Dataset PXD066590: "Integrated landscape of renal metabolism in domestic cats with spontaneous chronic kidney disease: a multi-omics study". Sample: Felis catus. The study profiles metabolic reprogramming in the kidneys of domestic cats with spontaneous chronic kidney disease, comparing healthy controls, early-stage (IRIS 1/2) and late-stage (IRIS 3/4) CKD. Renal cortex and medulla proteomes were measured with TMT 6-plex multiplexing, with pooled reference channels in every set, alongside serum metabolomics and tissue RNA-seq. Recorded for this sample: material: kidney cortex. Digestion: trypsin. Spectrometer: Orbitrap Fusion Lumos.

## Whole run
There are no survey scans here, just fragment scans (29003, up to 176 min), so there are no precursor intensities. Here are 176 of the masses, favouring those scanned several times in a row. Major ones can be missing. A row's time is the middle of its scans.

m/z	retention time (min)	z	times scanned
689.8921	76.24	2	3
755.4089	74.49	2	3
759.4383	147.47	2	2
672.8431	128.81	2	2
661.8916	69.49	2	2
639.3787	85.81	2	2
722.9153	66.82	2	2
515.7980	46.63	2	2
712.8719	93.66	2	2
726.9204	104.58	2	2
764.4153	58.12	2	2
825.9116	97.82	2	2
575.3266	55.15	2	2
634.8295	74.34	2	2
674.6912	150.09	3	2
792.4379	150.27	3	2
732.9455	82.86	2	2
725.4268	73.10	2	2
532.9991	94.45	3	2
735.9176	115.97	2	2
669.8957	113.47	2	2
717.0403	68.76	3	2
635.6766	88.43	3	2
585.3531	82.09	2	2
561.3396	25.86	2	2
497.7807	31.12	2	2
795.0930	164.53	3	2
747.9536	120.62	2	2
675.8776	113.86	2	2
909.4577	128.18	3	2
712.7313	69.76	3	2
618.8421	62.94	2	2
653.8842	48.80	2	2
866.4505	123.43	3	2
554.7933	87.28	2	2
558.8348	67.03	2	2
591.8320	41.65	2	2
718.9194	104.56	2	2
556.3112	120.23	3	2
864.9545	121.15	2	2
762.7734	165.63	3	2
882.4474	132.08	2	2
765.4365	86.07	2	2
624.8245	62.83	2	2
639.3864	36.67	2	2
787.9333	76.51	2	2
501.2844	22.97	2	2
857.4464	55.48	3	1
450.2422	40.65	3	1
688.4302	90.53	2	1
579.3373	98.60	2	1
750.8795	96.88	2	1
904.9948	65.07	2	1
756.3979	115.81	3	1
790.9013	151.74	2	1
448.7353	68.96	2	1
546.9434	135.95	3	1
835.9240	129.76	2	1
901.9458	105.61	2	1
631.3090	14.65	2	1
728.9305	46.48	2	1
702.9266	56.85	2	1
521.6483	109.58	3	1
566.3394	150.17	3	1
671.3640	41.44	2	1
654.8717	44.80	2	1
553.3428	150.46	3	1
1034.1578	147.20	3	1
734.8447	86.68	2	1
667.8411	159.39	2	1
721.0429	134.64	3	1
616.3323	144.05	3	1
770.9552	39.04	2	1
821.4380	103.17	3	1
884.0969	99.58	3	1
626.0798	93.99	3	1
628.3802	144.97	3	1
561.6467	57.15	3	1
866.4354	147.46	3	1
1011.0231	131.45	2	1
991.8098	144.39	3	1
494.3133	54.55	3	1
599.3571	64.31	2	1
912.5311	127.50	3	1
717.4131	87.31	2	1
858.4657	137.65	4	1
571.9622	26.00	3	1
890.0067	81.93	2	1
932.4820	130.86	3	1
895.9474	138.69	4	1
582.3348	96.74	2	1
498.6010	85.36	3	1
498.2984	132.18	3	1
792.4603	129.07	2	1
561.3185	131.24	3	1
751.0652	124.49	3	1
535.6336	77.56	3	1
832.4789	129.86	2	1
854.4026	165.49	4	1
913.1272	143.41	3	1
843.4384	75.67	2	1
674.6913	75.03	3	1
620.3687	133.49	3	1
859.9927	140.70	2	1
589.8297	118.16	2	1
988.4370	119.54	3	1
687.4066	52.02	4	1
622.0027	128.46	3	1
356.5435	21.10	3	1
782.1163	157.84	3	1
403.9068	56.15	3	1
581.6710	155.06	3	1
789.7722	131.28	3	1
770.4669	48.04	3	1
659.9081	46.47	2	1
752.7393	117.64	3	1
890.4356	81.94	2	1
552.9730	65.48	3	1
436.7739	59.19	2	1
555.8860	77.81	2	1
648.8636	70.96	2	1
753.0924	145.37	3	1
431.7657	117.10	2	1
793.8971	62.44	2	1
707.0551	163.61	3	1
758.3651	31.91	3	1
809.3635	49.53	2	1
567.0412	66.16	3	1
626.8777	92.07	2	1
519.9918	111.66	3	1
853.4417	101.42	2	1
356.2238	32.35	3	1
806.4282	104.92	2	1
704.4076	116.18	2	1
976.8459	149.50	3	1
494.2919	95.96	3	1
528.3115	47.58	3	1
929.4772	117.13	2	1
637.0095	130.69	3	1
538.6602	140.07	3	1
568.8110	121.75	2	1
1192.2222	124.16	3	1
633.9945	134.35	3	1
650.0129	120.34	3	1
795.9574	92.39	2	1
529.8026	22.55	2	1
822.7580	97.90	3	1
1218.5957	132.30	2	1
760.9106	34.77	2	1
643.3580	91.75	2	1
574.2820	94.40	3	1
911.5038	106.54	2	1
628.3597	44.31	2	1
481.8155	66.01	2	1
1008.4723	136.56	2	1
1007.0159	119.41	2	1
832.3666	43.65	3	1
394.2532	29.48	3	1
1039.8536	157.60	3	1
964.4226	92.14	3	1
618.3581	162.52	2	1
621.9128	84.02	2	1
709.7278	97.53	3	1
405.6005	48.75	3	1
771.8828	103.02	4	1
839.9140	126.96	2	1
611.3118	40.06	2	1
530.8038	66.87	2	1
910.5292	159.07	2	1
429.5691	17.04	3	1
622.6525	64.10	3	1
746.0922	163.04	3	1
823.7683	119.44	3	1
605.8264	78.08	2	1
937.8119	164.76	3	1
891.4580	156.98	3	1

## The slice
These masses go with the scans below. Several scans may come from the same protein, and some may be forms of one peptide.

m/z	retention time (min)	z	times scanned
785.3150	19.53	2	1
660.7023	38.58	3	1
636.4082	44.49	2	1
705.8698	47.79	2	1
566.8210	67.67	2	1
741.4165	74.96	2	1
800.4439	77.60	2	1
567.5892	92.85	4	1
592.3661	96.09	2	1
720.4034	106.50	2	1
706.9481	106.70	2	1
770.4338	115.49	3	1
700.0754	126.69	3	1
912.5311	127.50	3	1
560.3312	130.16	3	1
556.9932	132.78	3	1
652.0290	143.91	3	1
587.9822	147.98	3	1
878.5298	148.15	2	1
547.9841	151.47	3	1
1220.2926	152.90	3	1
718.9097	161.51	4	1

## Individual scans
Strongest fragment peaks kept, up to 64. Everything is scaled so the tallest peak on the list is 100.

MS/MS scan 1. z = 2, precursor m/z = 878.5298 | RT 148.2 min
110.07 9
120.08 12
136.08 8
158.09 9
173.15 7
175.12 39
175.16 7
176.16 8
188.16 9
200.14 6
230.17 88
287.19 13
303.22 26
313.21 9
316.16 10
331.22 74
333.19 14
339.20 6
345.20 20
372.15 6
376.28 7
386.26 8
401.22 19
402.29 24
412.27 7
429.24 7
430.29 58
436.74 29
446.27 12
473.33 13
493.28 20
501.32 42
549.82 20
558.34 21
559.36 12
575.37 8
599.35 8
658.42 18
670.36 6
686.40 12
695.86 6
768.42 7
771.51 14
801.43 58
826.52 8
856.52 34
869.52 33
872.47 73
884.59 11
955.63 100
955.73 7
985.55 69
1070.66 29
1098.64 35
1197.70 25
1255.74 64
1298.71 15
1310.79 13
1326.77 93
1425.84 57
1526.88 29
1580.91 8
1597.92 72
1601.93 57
Matched peaks:
175.12,y1
333.19,y3
446.27,y4
559.36,y5
658.42,y6
771.51,y7
386.26,y7(2+)
884.59,y8
955.63,y9
1070.66,y10
1255.74,y12
1326.77,y13
1425.84,y14
331.22,b1
430.29,b2
501.32,b3
558.34,b4
686.40,b5
801.43,b6
872.47,b7
985.55,b8
1098.64,b9
1197.70,b10
1310.79,b11
158.09,y1-NH3
316.16,y3-NH3
429.24,y4-NH3
412.27,b2-H2O
303.22,a1
402.29,a2
473.33,a3
869.52,p-H2O(2+)
372.15,internal AGQD
230.17,whole tag
Best match: [+229.1629]-TVAGQDAIIVLLGTR (very high)
Source protein: NAD(P)-binding domain-containing protein (BLVRB, A0ABI8AMX9)

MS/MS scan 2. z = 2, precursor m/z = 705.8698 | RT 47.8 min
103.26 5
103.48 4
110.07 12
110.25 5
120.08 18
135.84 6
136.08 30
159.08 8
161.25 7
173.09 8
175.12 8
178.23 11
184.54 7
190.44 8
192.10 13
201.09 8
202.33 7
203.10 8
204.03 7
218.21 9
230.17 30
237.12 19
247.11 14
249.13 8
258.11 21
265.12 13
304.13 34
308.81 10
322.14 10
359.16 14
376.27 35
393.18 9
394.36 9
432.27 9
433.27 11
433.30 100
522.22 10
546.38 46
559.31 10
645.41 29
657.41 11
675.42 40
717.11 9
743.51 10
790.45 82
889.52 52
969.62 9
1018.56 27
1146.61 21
Matched peaks:
376.27,y1
433.30,y2
546.38,y3
675.42,y4
790.45,y5
889.52,y6
1018.56,y7
1146.61,y9
265.12,b2
322.14,b3
393.18,b4
522.22,b5
657.41,y4-H2O
247.11,b2-H2O
304.13,b3-H2O
237.12,a2
159.08,internal TG
173.09,internal AE-CO
201.09,internal AE
258.11,internal GAE
359.16,internal TGAE
136.08,imm Y
230.17,whole tag
Best match: YTGAEVDELGK[+229.1629] (very high)
Source protein: Phosphatidylethanolamine-binding protein 1 (PEBP1, A0ABI7Z938)

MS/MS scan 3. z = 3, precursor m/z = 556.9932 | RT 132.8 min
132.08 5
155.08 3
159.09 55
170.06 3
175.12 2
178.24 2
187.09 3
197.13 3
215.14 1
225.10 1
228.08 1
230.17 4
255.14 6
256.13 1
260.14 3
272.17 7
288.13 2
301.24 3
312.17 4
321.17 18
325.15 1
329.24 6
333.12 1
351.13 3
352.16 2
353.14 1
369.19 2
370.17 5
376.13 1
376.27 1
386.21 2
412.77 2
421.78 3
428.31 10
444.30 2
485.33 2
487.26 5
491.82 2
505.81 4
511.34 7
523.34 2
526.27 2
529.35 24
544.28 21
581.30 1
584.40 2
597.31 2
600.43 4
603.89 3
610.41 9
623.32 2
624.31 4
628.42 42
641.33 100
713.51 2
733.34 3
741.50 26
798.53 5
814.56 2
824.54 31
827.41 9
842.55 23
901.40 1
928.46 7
Matched peaks:
175.12,y1
272.17,y2
386.21,y3
487.26,y4
544.28,y5
641.33,y6
321.17,y6(2+)
827.41,y7
928.46,y8
329.24,b1
428.31,b2
529.35,b3
628.42,b4
741.50,b5
842.55,b6
255.14,y2-NH3
369.19,y3-NH3
526.27,y5-H2O
623.32,y6-H2O
624.31,y6-NH3
312.17,y6-H2O(2+)
511.34,b3-H2O
610.41,b4-H2O
824.54,b6-H2O
301.24,a1
600.43,a4
713.51,a5
814.56,a6
155.08,internal PG
197.13,internal LT-H2O
215.14,internal LT
256.13,internal PGT
260.14,internal TW-CO
288.13,internal TW
370.17,internal PGTN
159.09,imm W
230.17,whole tag
Best match: [+229.1629]-VVTVLTWPGTNPR (very high)
Source protein: N-acyl-aliphatic-L-amino acid amidohydrolase (GFUS, A0ABI8A0W7)

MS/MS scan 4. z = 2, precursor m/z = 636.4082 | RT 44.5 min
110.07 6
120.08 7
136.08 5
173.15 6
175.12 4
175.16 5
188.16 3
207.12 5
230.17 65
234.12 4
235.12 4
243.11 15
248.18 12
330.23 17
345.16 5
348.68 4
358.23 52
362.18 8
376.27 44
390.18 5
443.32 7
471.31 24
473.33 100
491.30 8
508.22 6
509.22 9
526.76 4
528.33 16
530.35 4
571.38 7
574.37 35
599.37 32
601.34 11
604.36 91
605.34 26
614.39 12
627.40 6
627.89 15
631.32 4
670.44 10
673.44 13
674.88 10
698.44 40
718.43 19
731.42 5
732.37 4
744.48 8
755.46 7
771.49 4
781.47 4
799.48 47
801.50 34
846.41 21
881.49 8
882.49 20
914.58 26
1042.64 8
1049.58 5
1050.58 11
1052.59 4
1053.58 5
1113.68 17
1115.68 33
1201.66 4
Matched peaks:
376.27,y1
473.33,y2
574.37,y3
673.44,y4
744.48,y5
801.50,y6
914.58,y7
358.23,b1
471.31,b2
528.33,b3
599.37,b4
698.44,b5
799.48,b6
781.47,b6-H2O
330.23,a1
443.32,a2
571.38,a4
670.44,a5
771.49,a6
627.40,p-H2O(2+)
627.89,p-NH3(2+)
230.17,whole tag
Best match: [+229.1629]-QLGAVTPK[+229.1629] (very high)
Source protein: SEC14 like lipid binding 2 (SEC14L2, A0ABI7YGJ0)

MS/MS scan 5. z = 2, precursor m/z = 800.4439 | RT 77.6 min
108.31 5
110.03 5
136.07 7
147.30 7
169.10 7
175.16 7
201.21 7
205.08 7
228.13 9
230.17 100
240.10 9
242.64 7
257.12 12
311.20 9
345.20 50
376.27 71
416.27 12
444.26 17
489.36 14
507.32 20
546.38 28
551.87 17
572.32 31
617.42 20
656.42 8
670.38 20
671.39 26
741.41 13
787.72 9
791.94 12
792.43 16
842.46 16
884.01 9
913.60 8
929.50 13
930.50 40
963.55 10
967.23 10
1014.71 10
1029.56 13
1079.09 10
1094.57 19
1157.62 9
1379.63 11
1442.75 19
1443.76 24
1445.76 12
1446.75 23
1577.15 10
Matched peaks:
376.27,y1
507.32,y2
670.38,y3
741.41,y4
842.46,y5
929.50,y6
345.20,b1
444.26,b2
572.32,b3
671.39,b4
930.50,b7
416.27,a2
228.13,internal VQ
136.07,imm Y
230.17,whole tag
Best match: [+229.1629]-DVQVSTAYMK[+229.1629] (very high)
Source protein: TPD52 like 2 (TPD52L2, A0ABI7WT49)

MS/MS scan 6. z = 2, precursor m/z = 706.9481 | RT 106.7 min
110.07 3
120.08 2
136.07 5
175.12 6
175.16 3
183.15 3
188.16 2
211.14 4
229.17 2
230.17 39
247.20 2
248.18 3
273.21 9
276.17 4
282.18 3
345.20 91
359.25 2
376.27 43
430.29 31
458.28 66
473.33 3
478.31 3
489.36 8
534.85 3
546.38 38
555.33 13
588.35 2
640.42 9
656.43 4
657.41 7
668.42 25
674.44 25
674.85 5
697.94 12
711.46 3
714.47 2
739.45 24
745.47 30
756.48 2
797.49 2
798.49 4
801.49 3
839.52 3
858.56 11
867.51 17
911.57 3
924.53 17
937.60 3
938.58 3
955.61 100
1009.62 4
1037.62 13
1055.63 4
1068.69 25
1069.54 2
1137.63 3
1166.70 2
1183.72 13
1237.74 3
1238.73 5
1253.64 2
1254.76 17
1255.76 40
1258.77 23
Matched peaks:
376.27,y1
489.36,y2
546.38,y3
674.44,y4
745.47,y5
858.56,y6
955.61,y7
478.31,y7(2+)
1068.69,y8
534.85,y8(2+)
345.20,b1
458.28,b2
555.33,b3
668.42,b4
739.45,b5
867.51,b6
924.53,b7
1037.62,b8
359.25,y1-NH3
656.43,y4-H2O
657.41,y4-NH3
938.58,y7-NH3
430.29,a2
640.42,a4
711.46,a5
839.52,a6
1009.62,a8
697.94,p-H2O(2+)
183.15,internal LP-CO
211.14,internal LP
282.18,internal PLA
230.17,whole tag
Best match: [+229.1629]-DLPLAQGIK[+229.1629] (very high)
Source protein: aldehyde dehydrogenase (NAD(+)) (ALDH7A1, A0ABI7ZXA3)

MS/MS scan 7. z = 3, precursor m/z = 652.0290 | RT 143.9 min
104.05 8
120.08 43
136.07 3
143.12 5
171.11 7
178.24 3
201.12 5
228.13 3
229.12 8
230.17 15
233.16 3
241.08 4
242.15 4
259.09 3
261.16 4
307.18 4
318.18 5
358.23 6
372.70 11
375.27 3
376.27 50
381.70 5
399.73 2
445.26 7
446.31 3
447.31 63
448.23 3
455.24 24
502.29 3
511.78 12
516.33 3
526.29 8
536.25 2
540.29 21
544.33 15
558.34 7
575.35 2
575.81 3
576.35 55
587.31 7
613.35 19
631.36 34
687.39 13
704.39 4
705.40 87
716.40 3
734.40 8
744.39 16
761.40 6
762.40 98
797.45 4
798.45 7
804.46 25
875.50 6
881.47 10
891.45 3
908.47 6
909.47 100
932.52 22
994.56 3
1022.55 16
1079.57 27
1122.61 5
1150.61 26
Matched peaks:
376.27,y1
447.31,y2
576.35,y3
705.40,y4
804.46,y5
875.50,y6
932.52,y7
358.23,b1
445.26,b2
544.33,b3
631.36,b4
762.40,b5
909.47,b6
1022.55,b7
1079.57,b8
1150.61,b9
558.34,y3-H2O
687.39,y4-H2O
613.35,b4-H2O
744.39,b5-H2O
891.45,b6-H2O
516.33,a3
734.40,a5
881.47,a6
994.56,a7
1122.61,a9
143.12,internal LG-CO
171.11,internal LG
201.12,internal VE-CO
228.13,internal GAV
229.12,internal VE
233.16,internal FL-CO
241.08,internal EE-H2O
242.15,internal LGA
259.09,internal EE
261.16,internal FL
318.18,internal FLG
104.05,imm M
120.08,imm F
230.17,whole tag
Best match: [+229.1629]-QSVSMFLGAVEEAK[+229.1629] (very high)
Source protein: aldehyde dehydrogenase (NAD(+)) (ALDH7A1, A0ABI7ZXA3)

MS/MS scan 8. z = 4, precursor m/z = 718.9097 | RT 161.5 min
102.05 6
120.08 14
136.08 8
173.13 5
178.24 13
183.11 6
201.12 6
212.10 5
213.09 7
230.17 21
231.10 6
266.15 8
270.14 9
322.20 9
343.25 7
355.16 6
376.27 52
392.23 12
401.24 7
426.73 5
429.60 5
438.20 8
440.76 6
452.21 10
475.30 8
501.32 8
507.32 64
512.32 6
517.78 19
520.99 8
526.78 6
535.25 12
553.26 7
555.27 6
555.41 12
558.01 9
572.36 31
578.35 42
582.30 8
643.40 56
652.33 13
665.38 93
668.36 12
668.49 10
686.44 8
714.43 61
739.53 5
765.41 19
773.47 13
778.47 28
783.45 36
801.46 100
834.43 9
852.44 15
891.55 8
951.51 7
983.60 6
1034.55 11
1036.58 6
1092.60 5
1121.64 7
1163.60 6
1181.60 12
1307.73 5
Matched peaks:
376.27,y1
507.32,y2
578.35,y3
665.38,y4
778.47,y5
891.55,y6
1121.64,y8
1036.58,y18(2+)
343.25,b1
501.32,b3
572.36,b4
643.40,b5
714.43,b6
801.46,b7
783.45,b7-H2O
686.44,a6
773.47,a7
173.13,internal TV-CO
183.11,internal TV-H2O
201.12,internal TV
213.09,internal ET-H2O
231.10,internal ET
266.15,internal PPA
355.16,internal PAGE
401.24,internal TVIS
452.21,internal PPAGE
553.26,internal PPAGET
555.27,internal PAGETV
102.05,imm E
230.17,whole tag
Best match: [+229.1629]-LGTAAASPPAGETVISVTELISAMK[+229.1629] (very high)
Source protein: Mitochondrial proton/calcium exchanger protein (LETM1, A0ABI7YK53)

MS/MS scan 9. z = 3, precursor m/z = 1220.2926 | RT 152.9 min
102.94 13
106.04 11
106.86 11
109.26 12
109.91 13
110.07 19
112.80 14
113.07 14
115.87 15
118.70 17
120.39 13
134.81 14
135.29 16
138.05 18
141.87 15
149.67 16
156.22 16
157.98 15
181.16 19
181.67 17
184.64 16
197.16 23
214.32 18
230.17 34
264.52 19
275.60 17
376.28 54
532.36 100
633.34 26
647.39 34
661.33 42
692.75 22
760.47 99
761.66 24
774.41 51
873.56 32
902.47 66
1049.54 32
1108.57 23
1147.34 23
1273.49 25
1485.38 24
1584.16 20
Matched peaks:
376.28,y1
532.36,y3
647.39,y4
760.47,y5
873.56,y6
661.33,b4
774.41,b5
902.47,b6
1049.54,b7
633.34,a4
110.07,imm H
230.17,whole tag
Best match: [+229.1629]-GMGWIQFSSEEELQNALQQENHIIDGVK[+229.1629] (high)
Source protein: SRA stem-loop interacting RNA binding protein (SLIRP, A0ABI7XXB9)

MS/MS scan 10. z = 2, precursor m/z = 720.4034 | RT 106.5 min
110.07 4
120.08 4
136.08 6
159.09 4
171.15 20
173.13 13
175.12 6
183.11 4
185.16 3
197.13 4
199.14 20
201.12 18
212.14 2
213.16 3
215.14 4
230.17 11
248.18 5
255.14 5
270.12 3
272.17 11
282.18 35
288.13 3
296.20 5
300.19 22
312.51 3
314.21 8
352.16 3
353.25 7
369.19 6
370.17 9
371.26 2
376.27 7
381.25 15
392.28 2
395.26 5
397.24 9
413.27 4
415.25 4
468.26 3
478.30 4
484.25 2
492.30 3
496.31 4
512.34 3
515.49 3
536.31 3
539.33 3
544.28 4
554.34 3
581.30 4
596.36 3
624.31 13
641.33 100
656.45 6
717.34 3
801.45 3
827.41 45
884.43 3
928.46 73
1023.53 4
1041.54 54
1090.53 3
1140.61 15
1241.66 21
Compared with scan 3, the neutral mass is about 229.17 Da lighter. Recurring here: that scan's y1, y2, y5, y6, y7 and y8. Moved by the same mass: that scan's b2 to 199.14, b3 to 300.19, b5 to 512.34.
Matched peaks:
175.12,y1
272.17,y2
544.28,y5
641.33,y6
827.41,y7
928.46,y8
1041.54,y9
1140.61,y10
1241.66,y11
199.14,b2
300.19,b3
512.34,b5
255.14,y2-NH3
369.19,y3-NH3
624.31,y6-NH3
1023.53,y9-H2O
282.18,b3-H2O
381.25,b4-H2O
171.15,a2
173.13,internal VT-CO
183.11,internal VT-H2O
185.16,internal VL-CO
197.13,internal LT-H2O
201.12,internal VT
213.16,internal VL
215.14,internal LT
270.12,internal TW-H2O
288.13,internal TW
296.20,internal TVL-H2O
314.21,internal TVL
370.17,internal PGTN
413.27,internal VTVL
415.25,internal TVLT
159.09,imm W
Best match: VVTVLTWPGTNPR (very high)
Source protein: N-acyl-aliphatic-L-amino acid amidohydrolase (GFUS, A0ABI8A0W7)

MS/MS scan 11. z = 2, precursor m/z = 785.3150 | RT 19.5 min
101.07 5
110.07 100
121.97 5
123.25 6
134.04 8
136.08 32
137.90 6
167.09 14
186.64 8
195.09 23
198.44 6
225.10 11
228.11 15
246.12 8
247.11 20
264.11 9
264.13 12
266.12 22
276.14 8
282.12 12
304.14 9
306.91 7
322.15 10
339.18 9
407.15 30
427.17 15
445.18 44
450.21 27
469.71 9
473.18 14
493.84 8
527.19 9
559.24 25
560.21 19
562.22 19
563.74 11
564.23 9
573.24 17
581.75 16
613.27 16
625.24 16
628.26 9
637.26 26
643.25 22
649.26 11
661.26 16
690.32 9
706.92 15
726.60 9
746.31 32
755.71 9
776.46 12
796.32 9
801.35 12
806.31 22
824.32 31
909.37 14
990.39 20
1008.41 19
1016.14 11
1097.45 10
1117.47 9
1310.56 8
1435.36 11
Matched peaks:
134.04,y1
562.22,y4
649.26,y5
746.31,y6
909.37,y7
1097.45,y9
473.18,b4
560.21,b5
661.26,b6
824.32,b7
1008.41,b9
573.24,b10(2+)
637.26,b11(2+)
407.15,y3-H2O
643.25,b6-H2O
806.31,b7-H2O
990.39,b9-H2O
564.23,b10-H2O(2+)
628.26,b11-H2O(2+)
445.18,a4
796.32,a7
167.09,internal GH-CO
195.09,internal GH
225.10,internal HS
264.11,internal GHS-H2O
266.12,internal HQ
282.12,internal GHS
304.14,internal PSH-H2O
322.15,internal PSH
450.21,internal PSHQ
613.27,internal PSHQY
101.07,imm Q
110.07,imm H
136.08,imm Y
Best match: YDGHSTYPSHQYD (very high)
Source protein: NAD(P)-binding domain-containing protein (BLVRB, A0ABI8AMX9)

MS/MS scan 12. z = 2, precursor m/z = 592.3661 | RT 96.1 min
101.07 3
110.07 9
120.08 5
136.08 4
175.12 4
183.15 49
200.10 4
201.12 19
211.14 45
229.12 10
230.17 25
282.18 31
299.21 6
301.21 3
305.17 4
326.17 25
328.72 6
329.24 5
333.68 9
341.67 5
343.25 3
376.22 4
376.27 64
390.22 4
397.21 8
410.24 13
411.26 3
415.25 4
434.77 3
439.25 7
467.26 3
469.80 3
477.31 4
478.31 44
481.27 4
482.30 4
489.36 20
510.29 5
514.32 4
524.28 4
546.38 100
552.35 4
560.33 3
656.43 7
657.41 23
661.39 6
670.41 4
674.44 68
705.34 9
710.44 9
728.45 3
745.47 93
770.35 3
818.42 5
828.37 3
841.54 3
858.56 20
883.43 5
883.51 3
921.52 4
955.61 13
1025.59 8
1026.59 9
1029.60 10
Against scan 6, the neutral mass is about 229.16 Da lighter. The peaks in common include scan 6's y1, y2, y3, y4, y5, y6, y7 and y7(2+). Moved by the same mass: that scan's b2 to 229.12, b3 to 326.17, b4 to 439.25, b5 to 510.29.
Matched peaks:
376.27,y1
489.36,y2
546.38,y3
674.44,y4
745.47,y5
858.56,y6
955.61,y7
478.31,y7(2+)
229.12,b2
326.17,b3
439.25,b4
510.29,b5
656.43,y4-H2O
657.41,y4-NH3
728.45,y5-NH3
841.54,y6-NH3
469.80,y7-NH3(2+)
201.12,a2
411.26,a4
482.30,a5
183.15,internal LP-CO
200.10,internal AQ
211.14,internal LP
282.18,internal PLA
410.24,internal PLAQ
467.26,internal PLAQG
101.07,imm Q
230.17,whole tag
Best match: DLPLAQGIK[+229.1629] (very high)
Source protein: aldehyde dehydrogenase (NAD(+)) (ALDH7A1, A0ABI7ZXA3)

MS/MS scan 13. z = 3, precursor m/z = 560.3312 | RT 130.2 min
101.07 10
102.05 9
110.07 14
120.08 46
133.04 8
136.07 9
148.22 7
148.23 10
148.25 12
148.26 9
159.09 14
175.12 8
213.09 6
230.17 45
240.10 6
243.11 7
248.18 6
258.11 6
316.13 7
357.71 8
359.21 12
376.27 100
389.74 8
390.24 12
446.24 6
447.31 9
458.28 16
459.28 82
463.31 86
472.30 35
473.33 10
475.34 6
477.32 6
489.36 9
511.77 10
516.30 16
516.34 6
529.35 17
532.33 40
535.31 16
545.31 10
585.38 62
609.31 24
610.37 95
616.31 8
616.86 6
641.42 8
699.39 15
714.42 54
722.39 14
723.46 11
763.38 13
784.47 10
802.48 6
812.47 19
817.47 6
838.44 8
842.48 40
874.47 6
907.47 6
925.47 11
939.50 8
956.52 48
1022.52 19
Matched peaks:
376.27,y1
463.31,y2
610.37,y3
723.46,y4
359.21,b1
472.30,b2
585.38,b3
714.42,b4
842.48,b5
956.52,b6
939.50,b6-NH3
240.10,internal EQ-H2O
243.11,internal QN
258.11,internal EQ
101.07,imm Q
102.05,imm E
120.08,imm F
230.17,whole tag
Best match: [+229.1629]-EILEQNLFSK[+229.1629] (very high)
Source protein: Protein HTATIP2 (HTATIP2, A0ABI7Z7N9)

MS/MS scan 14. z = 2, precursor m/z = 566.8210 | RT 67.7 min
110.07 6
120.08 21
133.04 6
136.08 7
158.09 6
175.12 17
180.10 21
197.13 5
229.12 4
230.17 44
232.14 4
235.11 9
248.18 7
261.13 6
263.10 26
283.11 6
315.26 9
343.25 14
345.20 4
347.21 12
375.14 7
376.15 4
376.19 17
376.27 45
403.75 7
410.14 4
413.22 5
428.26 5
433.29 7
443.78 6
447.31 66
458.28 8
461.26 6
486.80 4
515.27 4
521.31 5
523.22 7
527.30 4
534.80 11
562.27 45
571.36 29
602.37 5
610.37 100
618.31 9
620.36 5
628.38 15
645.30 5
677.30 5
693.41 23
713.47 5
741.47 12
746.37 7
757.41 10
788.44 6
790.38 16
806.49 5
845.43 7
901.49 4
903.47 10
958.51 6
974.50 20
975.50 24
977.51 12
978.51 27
Matched peaks:
175.12,y1
232.14,y2
562.27,y5
677.30,y6
790.38,y7
343.25,b1
571.36,b3
628.38,b4
741.47,b5
901.49,b6
958.51,b7
158.09,y1-NH3
375.14,y3-NH3
610.37,b4-H2O
315.26,a1
713.47,a5
133.04,imm C(cam)
230.17,whole tag
Best match: [+229.1629]-IIDGIC[+57.0215]GR (very high)
Source protein: COMM domain containing 8 (COMMD8, A0ABI7Y6N5)

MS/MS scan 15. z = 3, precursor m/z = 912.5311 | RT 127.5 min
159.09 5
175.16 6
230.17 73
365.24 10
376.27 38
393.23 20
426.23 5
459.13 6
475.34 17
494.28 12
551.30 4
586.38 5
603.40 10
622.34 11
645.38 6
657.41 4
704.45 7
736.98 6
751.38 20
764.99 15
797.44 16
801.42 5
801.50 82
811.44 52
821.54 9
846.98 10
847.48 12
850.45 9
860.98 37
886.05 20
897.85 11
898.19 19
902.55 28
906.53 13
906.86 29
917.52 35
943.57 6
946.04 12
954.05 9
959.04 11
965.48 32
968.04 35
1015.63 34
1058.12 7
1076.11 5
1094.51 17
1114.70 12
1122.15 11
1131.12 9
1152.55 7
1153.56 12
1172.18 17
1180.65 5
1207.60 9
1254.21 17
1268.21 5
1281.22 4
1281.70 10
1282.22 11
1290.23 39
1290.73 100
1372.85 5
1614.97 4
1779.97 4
Matched peaks:
376.27,y1
475.34,y2
603.40,y3
704.45,y4
801.50,y5
902.55,y6
1015.63,y7
1114.70,y8
764.99,y10(2+)
821.54,y11(2+)
886.05,y12(2+)
943.57,y13(2+)
1172.18,y18(2+)
393.23,b1
494.28,b2
551.30,b3
622.34,b4
751.38,b5
850.45,b6
965.48,b7
1094.51,b8
1207.60,b9
811.44,b11(2+)
860.98,b12(2+)
917.52,b13(2+)
968.04,b14(2+)
1131.12,b17(2+)
1180.65,b18(2+)
586.38,y3-NH3
959.04,b14-H2O(2+)
365.24,a1
906.53,p-H2O(3+)
906.86,p-NH3(3+)
426.23,internal PTQV
657.41,internal ELGK[+229.1629]
230.17,whole tag
Best match: [+229.1629]-YTGAEVDELGK[+229.1629]VLTPTQVK[+229.1629] (very high)
Source protein: Phosphatidylethanolamine-binding protein 1 (PEBP1, A0ABI7Z938)

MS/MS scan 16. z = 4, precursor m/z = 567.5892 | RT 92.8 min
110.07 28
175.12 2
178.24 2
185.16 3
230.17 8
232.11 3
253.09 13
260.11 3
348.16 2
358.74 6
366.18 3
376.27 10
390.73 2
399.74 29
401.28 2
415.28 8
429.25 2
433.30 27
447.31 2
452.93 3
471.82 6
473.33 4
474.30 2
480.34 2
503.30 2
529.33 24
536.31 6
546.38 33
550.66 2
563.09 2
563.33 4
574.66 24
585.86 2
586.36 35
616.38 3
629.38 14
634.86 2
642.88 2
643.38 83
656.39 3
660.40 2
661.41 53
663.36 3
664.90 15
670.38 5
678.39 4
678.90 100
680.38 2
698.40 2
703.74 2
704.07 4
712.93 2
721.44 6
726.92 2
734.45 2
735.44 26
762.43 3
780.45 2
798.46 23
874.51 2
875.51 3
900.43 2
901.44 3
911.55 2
Matched peaks:
376.27,y1
433.30,y2
546.38,y3
661.41,y4
798.46,y5
399.74,y5(2+)
911.55,y6
358.74,b2(2+)
415.28,b3(2+)
471.82,b4(2+)
529.33,b5(2+)
586.36,b6(2+)
643.38,b7(2+)
678.90,b8(2+)
735.44,b9(2+)
536.31,b10(3+)
574.66,b11(3+)
780.45,y5-H2O
390.73,y5-H2O(2+)
634.86,b7-NH3(2+)
670.38,b8-NH3(2+)
726.92,b9-NH3(2+)
563.09,p-H2O(4+)
563.33,p-NH3(4+)
253.09,internal HD
366.18,internal IHD
110.07,imm H
230.17,whole tag
Best match: [+229.1629]-K[+229.1629]ELLDNNAIHDLGK[+229.1629] (very high)
Source protein: Protein HTATIP2 (HTATIP2, A0ABI7Z7N9)

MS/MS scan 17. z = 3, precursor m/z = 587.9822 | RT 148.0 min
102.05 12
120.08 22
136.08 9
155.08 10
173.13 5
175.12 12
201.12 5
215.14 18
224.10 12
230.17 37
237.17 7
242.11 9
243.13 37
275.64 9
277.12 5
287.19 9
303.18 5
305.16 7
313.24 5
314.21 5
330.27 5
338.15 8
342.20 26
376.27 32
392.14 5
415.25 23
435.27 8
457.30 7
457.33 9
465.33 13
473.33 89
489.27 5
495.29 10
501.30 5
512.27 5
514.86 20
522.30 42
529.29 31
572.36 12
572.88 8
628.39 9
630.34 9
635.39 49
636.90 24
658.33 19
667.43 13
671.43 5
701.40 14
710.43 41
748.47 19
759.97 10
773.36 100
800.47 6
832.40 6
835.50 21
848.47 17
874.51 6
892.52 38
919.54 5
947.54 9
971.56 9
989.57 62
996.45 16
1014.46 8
Matched peaks:
175.12,y1
435.27,y3
522.30,y4
635.39,y5
748.47,y6
835.50,y7
892.52,y8
989.57,y9
495.29,y9(2+)
287.19,b1
415.25,b2
529.29,b3
658.33,b4
773.36,b5
1014.46,b8
305.16,y2-NH3
874.51,y8-H2O
971.56,y9-H2O
512.27,b3-NH3
996.45,b8-H2O
501.30,a3
630.34,a4
155.08,internal PG
173.13,internal SL-CO
201.12,internal SL
224.10,internal PGS-H2O
242.11,internal PGS
314.21,internal SLL
102.05,imm E
120.08,imm F
230.17,whole tag
Best match: [+229.1629]-GQNEDPGSLLSLFR (very high)
Source protein: Glycosyl hydrolase family 13 catalytic domain-containing protein (SLC3A2, A0ABI8A966)

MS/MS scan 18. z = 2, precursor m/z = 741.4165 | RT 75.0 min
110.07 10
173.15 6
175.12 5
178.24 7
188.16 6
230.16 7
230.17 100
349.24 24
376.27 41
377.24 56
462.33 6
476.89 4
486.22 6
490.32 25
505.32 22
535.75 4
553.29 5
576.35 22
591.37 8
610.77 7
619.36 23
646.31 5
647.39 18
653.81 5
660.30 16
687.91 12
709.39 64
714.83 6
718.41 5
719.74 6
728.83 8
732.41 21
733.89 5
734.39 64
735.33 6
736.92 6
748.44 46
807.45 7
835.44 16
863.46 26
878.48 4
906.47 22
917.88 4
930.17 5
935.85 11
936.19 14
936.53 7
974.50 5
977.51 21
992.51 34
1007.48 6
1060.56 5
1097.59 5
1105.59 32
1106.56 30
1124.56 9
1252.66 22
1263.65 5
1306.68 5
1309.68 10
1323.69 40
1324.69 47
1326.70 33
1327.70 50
Matched peaks:
376.27,y1
505.32,y2
576.35,y3
647.39,y4
748.44,y5
863.46,y6
992.51,y7
1105.59,y8
377.24,b1
490.32,b2
619.36,b3
734.39,b4
835.44,b5
906.47,b6
977.51,b7
1106.56,b8
974.50,y7-H2O
349.24,a1
462.33,a2
591.37,a3
807.45,a5
878.48,a6
732.41,p-H2O(2+)
230.17,whole tag
Best match: [+229.1629]-FIEDTAAEK[+229.1629] (very high)
Source protein: N-acyl-aliphatic-L-amino acid amidohydrolase (GFUS, A0ABI8A0W7)

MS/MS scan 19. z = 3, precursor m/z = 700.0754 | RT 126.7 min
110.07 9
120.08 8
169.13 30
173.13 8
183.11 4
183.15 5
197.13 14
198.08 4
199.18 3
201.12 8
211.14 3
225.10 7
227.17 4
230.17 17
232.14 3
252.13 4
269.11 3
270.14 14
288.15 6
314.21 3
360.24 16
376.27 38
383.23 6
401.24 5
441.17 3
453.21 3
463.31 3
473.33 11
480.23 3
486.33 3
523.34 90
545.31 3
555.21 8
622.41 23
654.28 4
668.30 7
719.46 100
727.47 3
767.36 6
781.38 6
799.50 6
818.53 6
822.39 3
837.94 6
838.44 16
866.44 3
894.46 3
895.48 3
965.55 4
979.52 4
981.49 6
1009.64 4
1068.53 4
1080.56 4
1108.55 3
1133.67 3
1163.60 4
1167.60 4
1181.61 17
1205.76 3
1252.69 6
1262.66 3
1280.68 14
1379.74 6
Matched peaks:
376.27,y1
523.34,y2
622.41,y3
719.46,y4
360.24,y4(2+)
818.53,y5
1133.67,y8
201.12,b2
288.15,b3
401.24,b4
965.55,b9
1181.61,b11
1280.68,b12
1379.74,b13
183.11,b2-H2O
270.14,b3-H2O
383.23,b4-H2O
1163.60,b11-H2O
1262.66,b12-H2O
173.13,a2
1252.69,a12
169.13,internal VP-CO
197.13,internal VP
199.18,internal LL-CO
225.10,internal SH
227.17,internal LL
314.21,internal SLL
441.17,internal SHTD
453.21,internal HTDV
110.07,imm H
120.08,imm F
230.17,whole tag
Best match: LSSLLLNSHTDVVPVFK[+229.1629] (very high)
Source protein: N-acyl-aliphatic-L-amino acid amidohydrolase (GFUS, A0ABI8A0W7)

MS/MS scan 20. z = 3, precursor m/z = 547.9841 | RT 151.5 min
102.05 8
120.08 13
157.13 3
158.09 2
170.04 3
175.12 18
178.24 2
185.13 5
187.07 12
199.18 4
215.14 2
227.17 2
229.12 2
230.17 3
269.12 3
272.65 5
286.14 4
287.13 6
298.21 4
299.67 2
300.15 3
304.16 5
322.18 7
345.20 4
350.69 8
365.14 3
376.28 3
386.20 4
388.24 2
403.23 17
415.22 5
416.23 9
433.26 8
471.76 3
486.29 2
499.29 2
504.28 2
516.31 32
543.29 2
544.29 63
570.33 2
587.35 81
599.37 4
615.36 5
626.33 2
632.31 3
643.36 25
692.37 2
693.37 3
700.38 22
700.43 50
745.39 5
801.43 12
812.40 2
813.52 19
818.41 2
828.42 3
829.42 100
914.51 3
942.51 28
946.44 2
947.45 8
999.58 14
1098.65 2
Matched peaks:
175.12,y1
304.16,y2
403.23,y3
516.31,y4
587.35,y5
700.43,y6
813.52,y7
999.58,y9
1098.65,y10
345.20,b1
416.23,b2
544.29,b3
643.36,b4
700.38,b5
829.42,b6
942.51,b7
158.09,y1-NH3
287.13,y2-NH3
386.20,y3-NH3
499.29,y4-NH3
570.33,y5-NH3
626.33,b4-NH3
812.40,b6-NH3
388.24,a2
615.36,a4
801.43,a6
914.51,a7
157.13,internal LA-CO
185.13,internal LA
187.07,internal GE
199.18,internal LL-CO
227.17,internal LL
229.12,internal VE
286.14,internal VGE
298.21,internal LLA
300.15,internal GEL
102.05,imm E
230.17,whole tag
Best match: [+229.1629]-DAQVGELLALVER (very high)
Source protein: AIG1-type G domain-containing protein (LOC101094088, A0ABI8AA77)

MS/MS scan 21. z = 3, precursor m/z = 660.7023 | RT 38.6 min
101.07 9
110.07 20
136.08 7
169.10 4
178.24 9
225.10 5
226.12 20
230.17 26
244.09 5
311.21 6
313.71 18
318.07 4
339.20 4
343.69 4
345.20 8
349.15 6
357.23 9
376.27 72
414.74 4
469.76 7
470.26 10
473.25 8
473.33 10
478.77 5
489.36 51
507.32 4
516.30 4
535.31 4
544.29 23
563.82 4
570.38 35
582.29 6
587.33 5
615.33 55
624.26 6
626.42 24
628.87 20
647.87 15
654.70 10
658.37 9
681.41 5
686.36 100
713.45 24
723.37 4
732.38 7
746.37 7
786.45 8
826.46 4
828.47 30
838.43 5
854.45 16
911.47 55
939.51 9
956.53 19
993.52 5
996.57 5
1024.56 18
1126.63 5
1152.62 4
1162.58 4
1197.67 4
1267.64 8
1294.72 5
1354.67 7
Matched peaks:
376.27,y1
489.36,y2
626.42,y3
313.71,y3(2+)
713.45,y4
357.23,y4(2+)
828.47,y5
414.74,y5(2+)
956.53,y6
478.77,y6(2+)
535.31,y7(2+)
1126.63,y8
563.82,y8(2+)
1197.67,y9
1294.72,y10
647.87,y10(2+)
345.20,b1
473.25,b2
544.29,b3
615.33,b4
686.36,b5
854.45,b7
911.47,b8
1024.56,b9
1152.62,b10
1267.64,b11
1354.67,b12
746.37,b13(2+)
939.51,y6-NH3
469.76,y6-H2O(2+)
470.26,y6-NH3(2+)
516.30,a3
587.33,a4
658.37,a5
826.46,a7
996.57,a9
654.70,p-H2O(3+)
169.10,internal AP
225.10,internal SH
226.12,internal PAG
244.09,internal QD
339.20,internal PAGI
582.29,internal PAGIQD
101.07,imm Q
110.07,imm H
230.17,whole tag
Best match: [+229.1629]-DQAAAPAGIQDSHLK[+229.1629] (very high)
Source protein: PYD and CARD domain containing (PYCARD, A0ABI7YZT8)

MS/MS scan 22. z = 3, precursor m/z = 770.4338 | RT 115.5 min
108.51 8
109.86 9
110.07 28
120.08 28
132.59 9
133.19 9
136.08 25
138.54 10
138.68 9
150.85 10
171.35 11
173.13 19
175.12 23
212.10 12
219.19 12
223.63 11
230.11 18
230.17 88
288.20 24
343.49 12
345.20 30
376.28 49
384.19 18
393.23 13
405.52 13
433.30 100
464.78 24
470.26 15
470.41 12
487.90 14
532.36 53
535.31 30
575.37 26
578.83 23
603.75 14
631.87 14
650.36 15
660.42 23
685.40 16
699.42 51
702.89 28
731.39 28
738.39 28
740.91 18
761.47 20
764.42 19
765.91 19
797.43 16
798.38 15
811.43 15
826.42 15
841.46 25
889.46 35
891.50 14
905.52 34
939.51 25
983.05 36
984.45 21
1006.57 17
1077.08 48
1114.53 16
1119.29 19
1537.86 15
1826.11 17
Matched peaks:
376.28,y1
433.30,y2
532.36,y3
660.42,y4
761.47,y5
905.52,y7
1006.57,y8
983.05,y16(2+)
345.20,b1
535.31,b7(2+)
578.83,b8(2+)
702.89,b10(2+)
731.39,b11(2+)
889.46,b14(2+)
826.42,b5-NH3
939.51,b6-NH3
470.26,b6-NH3(2+)
765.91,b12-H2O(2+)
764.42,p-H2O(3+)
212.10,internal TQ-H2O
230.11,internal TQ
120.08,imm F
230.17,whole tag
Best match: [+229.1629]-DERVNLLSFTGSTQVGK[+229.1629] (very high)
Source protein: aldehyde dehydrogenase (NAD(+)) (ALDH7A1, A0ABI7ZXA3)

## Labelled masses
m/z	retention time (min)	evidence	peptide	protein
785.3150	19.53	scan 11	YDGHSTYPSHQYD	BLVRB
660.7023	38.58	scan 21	[+229.1629]-DQAAAPAGIQDSHLK[+229.1629]	PYCARD
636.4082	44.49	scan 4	[+229.1629]-QLGAVTPK[+229.1629]	SEC14L2
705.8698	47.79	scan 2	YTGAEVDELGK[+229.1629]	PEBP1
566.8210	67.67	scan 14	[+229.1629]-IIDGIC[+57.0215]GR	COMMD8
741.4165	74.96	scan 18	[+229.1629]-FIEDTAAEK[+229.1629]	GFUS
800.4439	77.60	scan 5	[+229.1629]-DVQVSTAYMK[+229.1629]	TPD52L2
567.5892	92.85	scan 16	[+229.1629]-K[+229.1629]ELLDNNAIHDLGK[+229.1629]	HTATIP2
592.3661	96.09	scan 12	DLPLAQGIK[+229.1629]	ALDH7A1
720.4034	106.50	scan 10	VVTVLTWPGTNPR	GFUS
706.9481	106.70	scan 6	[+229.1629]-DLPLAQGIK[+229.1629]	ALDH7A1
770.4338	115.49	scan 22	[+229.1629]-DERVNLLSFTGSTQVGK[+229.1629]	ALDH7A1
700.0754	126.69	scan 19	LSSLLLNSHTDVVPVFK[+229.1629]	GFUS
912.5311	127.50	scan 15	[+229.1629]-YTGAEVDELGK[+229.1629]VLTPTQVK[+229.1629]	PEBP1
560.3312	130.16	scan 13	[+229.1629]-EILEQNLFSK[+229.1629]	HTATIP2
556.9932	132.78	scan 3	[+229.1629]-VVTVLTWPGTNPR	GFUS
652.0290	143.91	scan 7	[+229.1629]-QSVSMFLGAVEEAK[+229.1629]	ALDH7A1
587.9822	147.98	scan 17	[+229.1629]-GQNEDPGSLLSLFR	SLC3A2
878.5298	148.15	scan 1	[+229.1629]-TVAGQDAIIVLLGTR	BLVRB
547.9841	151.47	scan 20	[+229.1629]-DAQVGELLALVER	AIG1-type G domain-containing protein (A0ABI8AA77)
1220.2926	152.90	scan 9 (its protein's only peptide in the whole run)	[+229.1629]-GMGWIQFSSEEELQNALQQENHIIDGVK[+229.1629]	SLIRP (rests on one peptide)
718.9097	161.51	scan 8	[+229.1629]-LGTAAASPPAGETVISVTELISAMK[+229.1629]	LETM1

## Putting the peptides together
- Scans 1 and 11: 2 peptides of NAD(P)-binding domain-containing protein (BLVRB, A0ABI8AMX9). These scans cover residues 86-100 and 216-228 of its 228 residues.
- Scans 2 and 15: 2 peptides of Phosphatidylethanolamine-binding protein 1 (PEBP1, A0ABI7Z938). These scans cover residues 72-90 of its 230 residues.
- Scans 3, 10, 18 and 19: 3 peptides of N-acyl-aliphatic-L-amino acid amidohydrolase (GFUS, A0ABI8A0W7). These scans cover residues 109-138 and 260-268 of its 458 residues.
- Scans 6, 7, 12 and 22: 3 peptides of aldehyde dehydrogenase (NAD(+)) (ALDH7A1, A0ABI7ZXA3). These scans cover residues 339-355, 451-464 and 604-612 of its 614 residues.
- Scans 13 and 16: 2 peptides of Protein HTATIP2 (HTATIP2, A0ABI7Z7N9). These scans cover residues 87-96 and 272-285 of its 292 residues.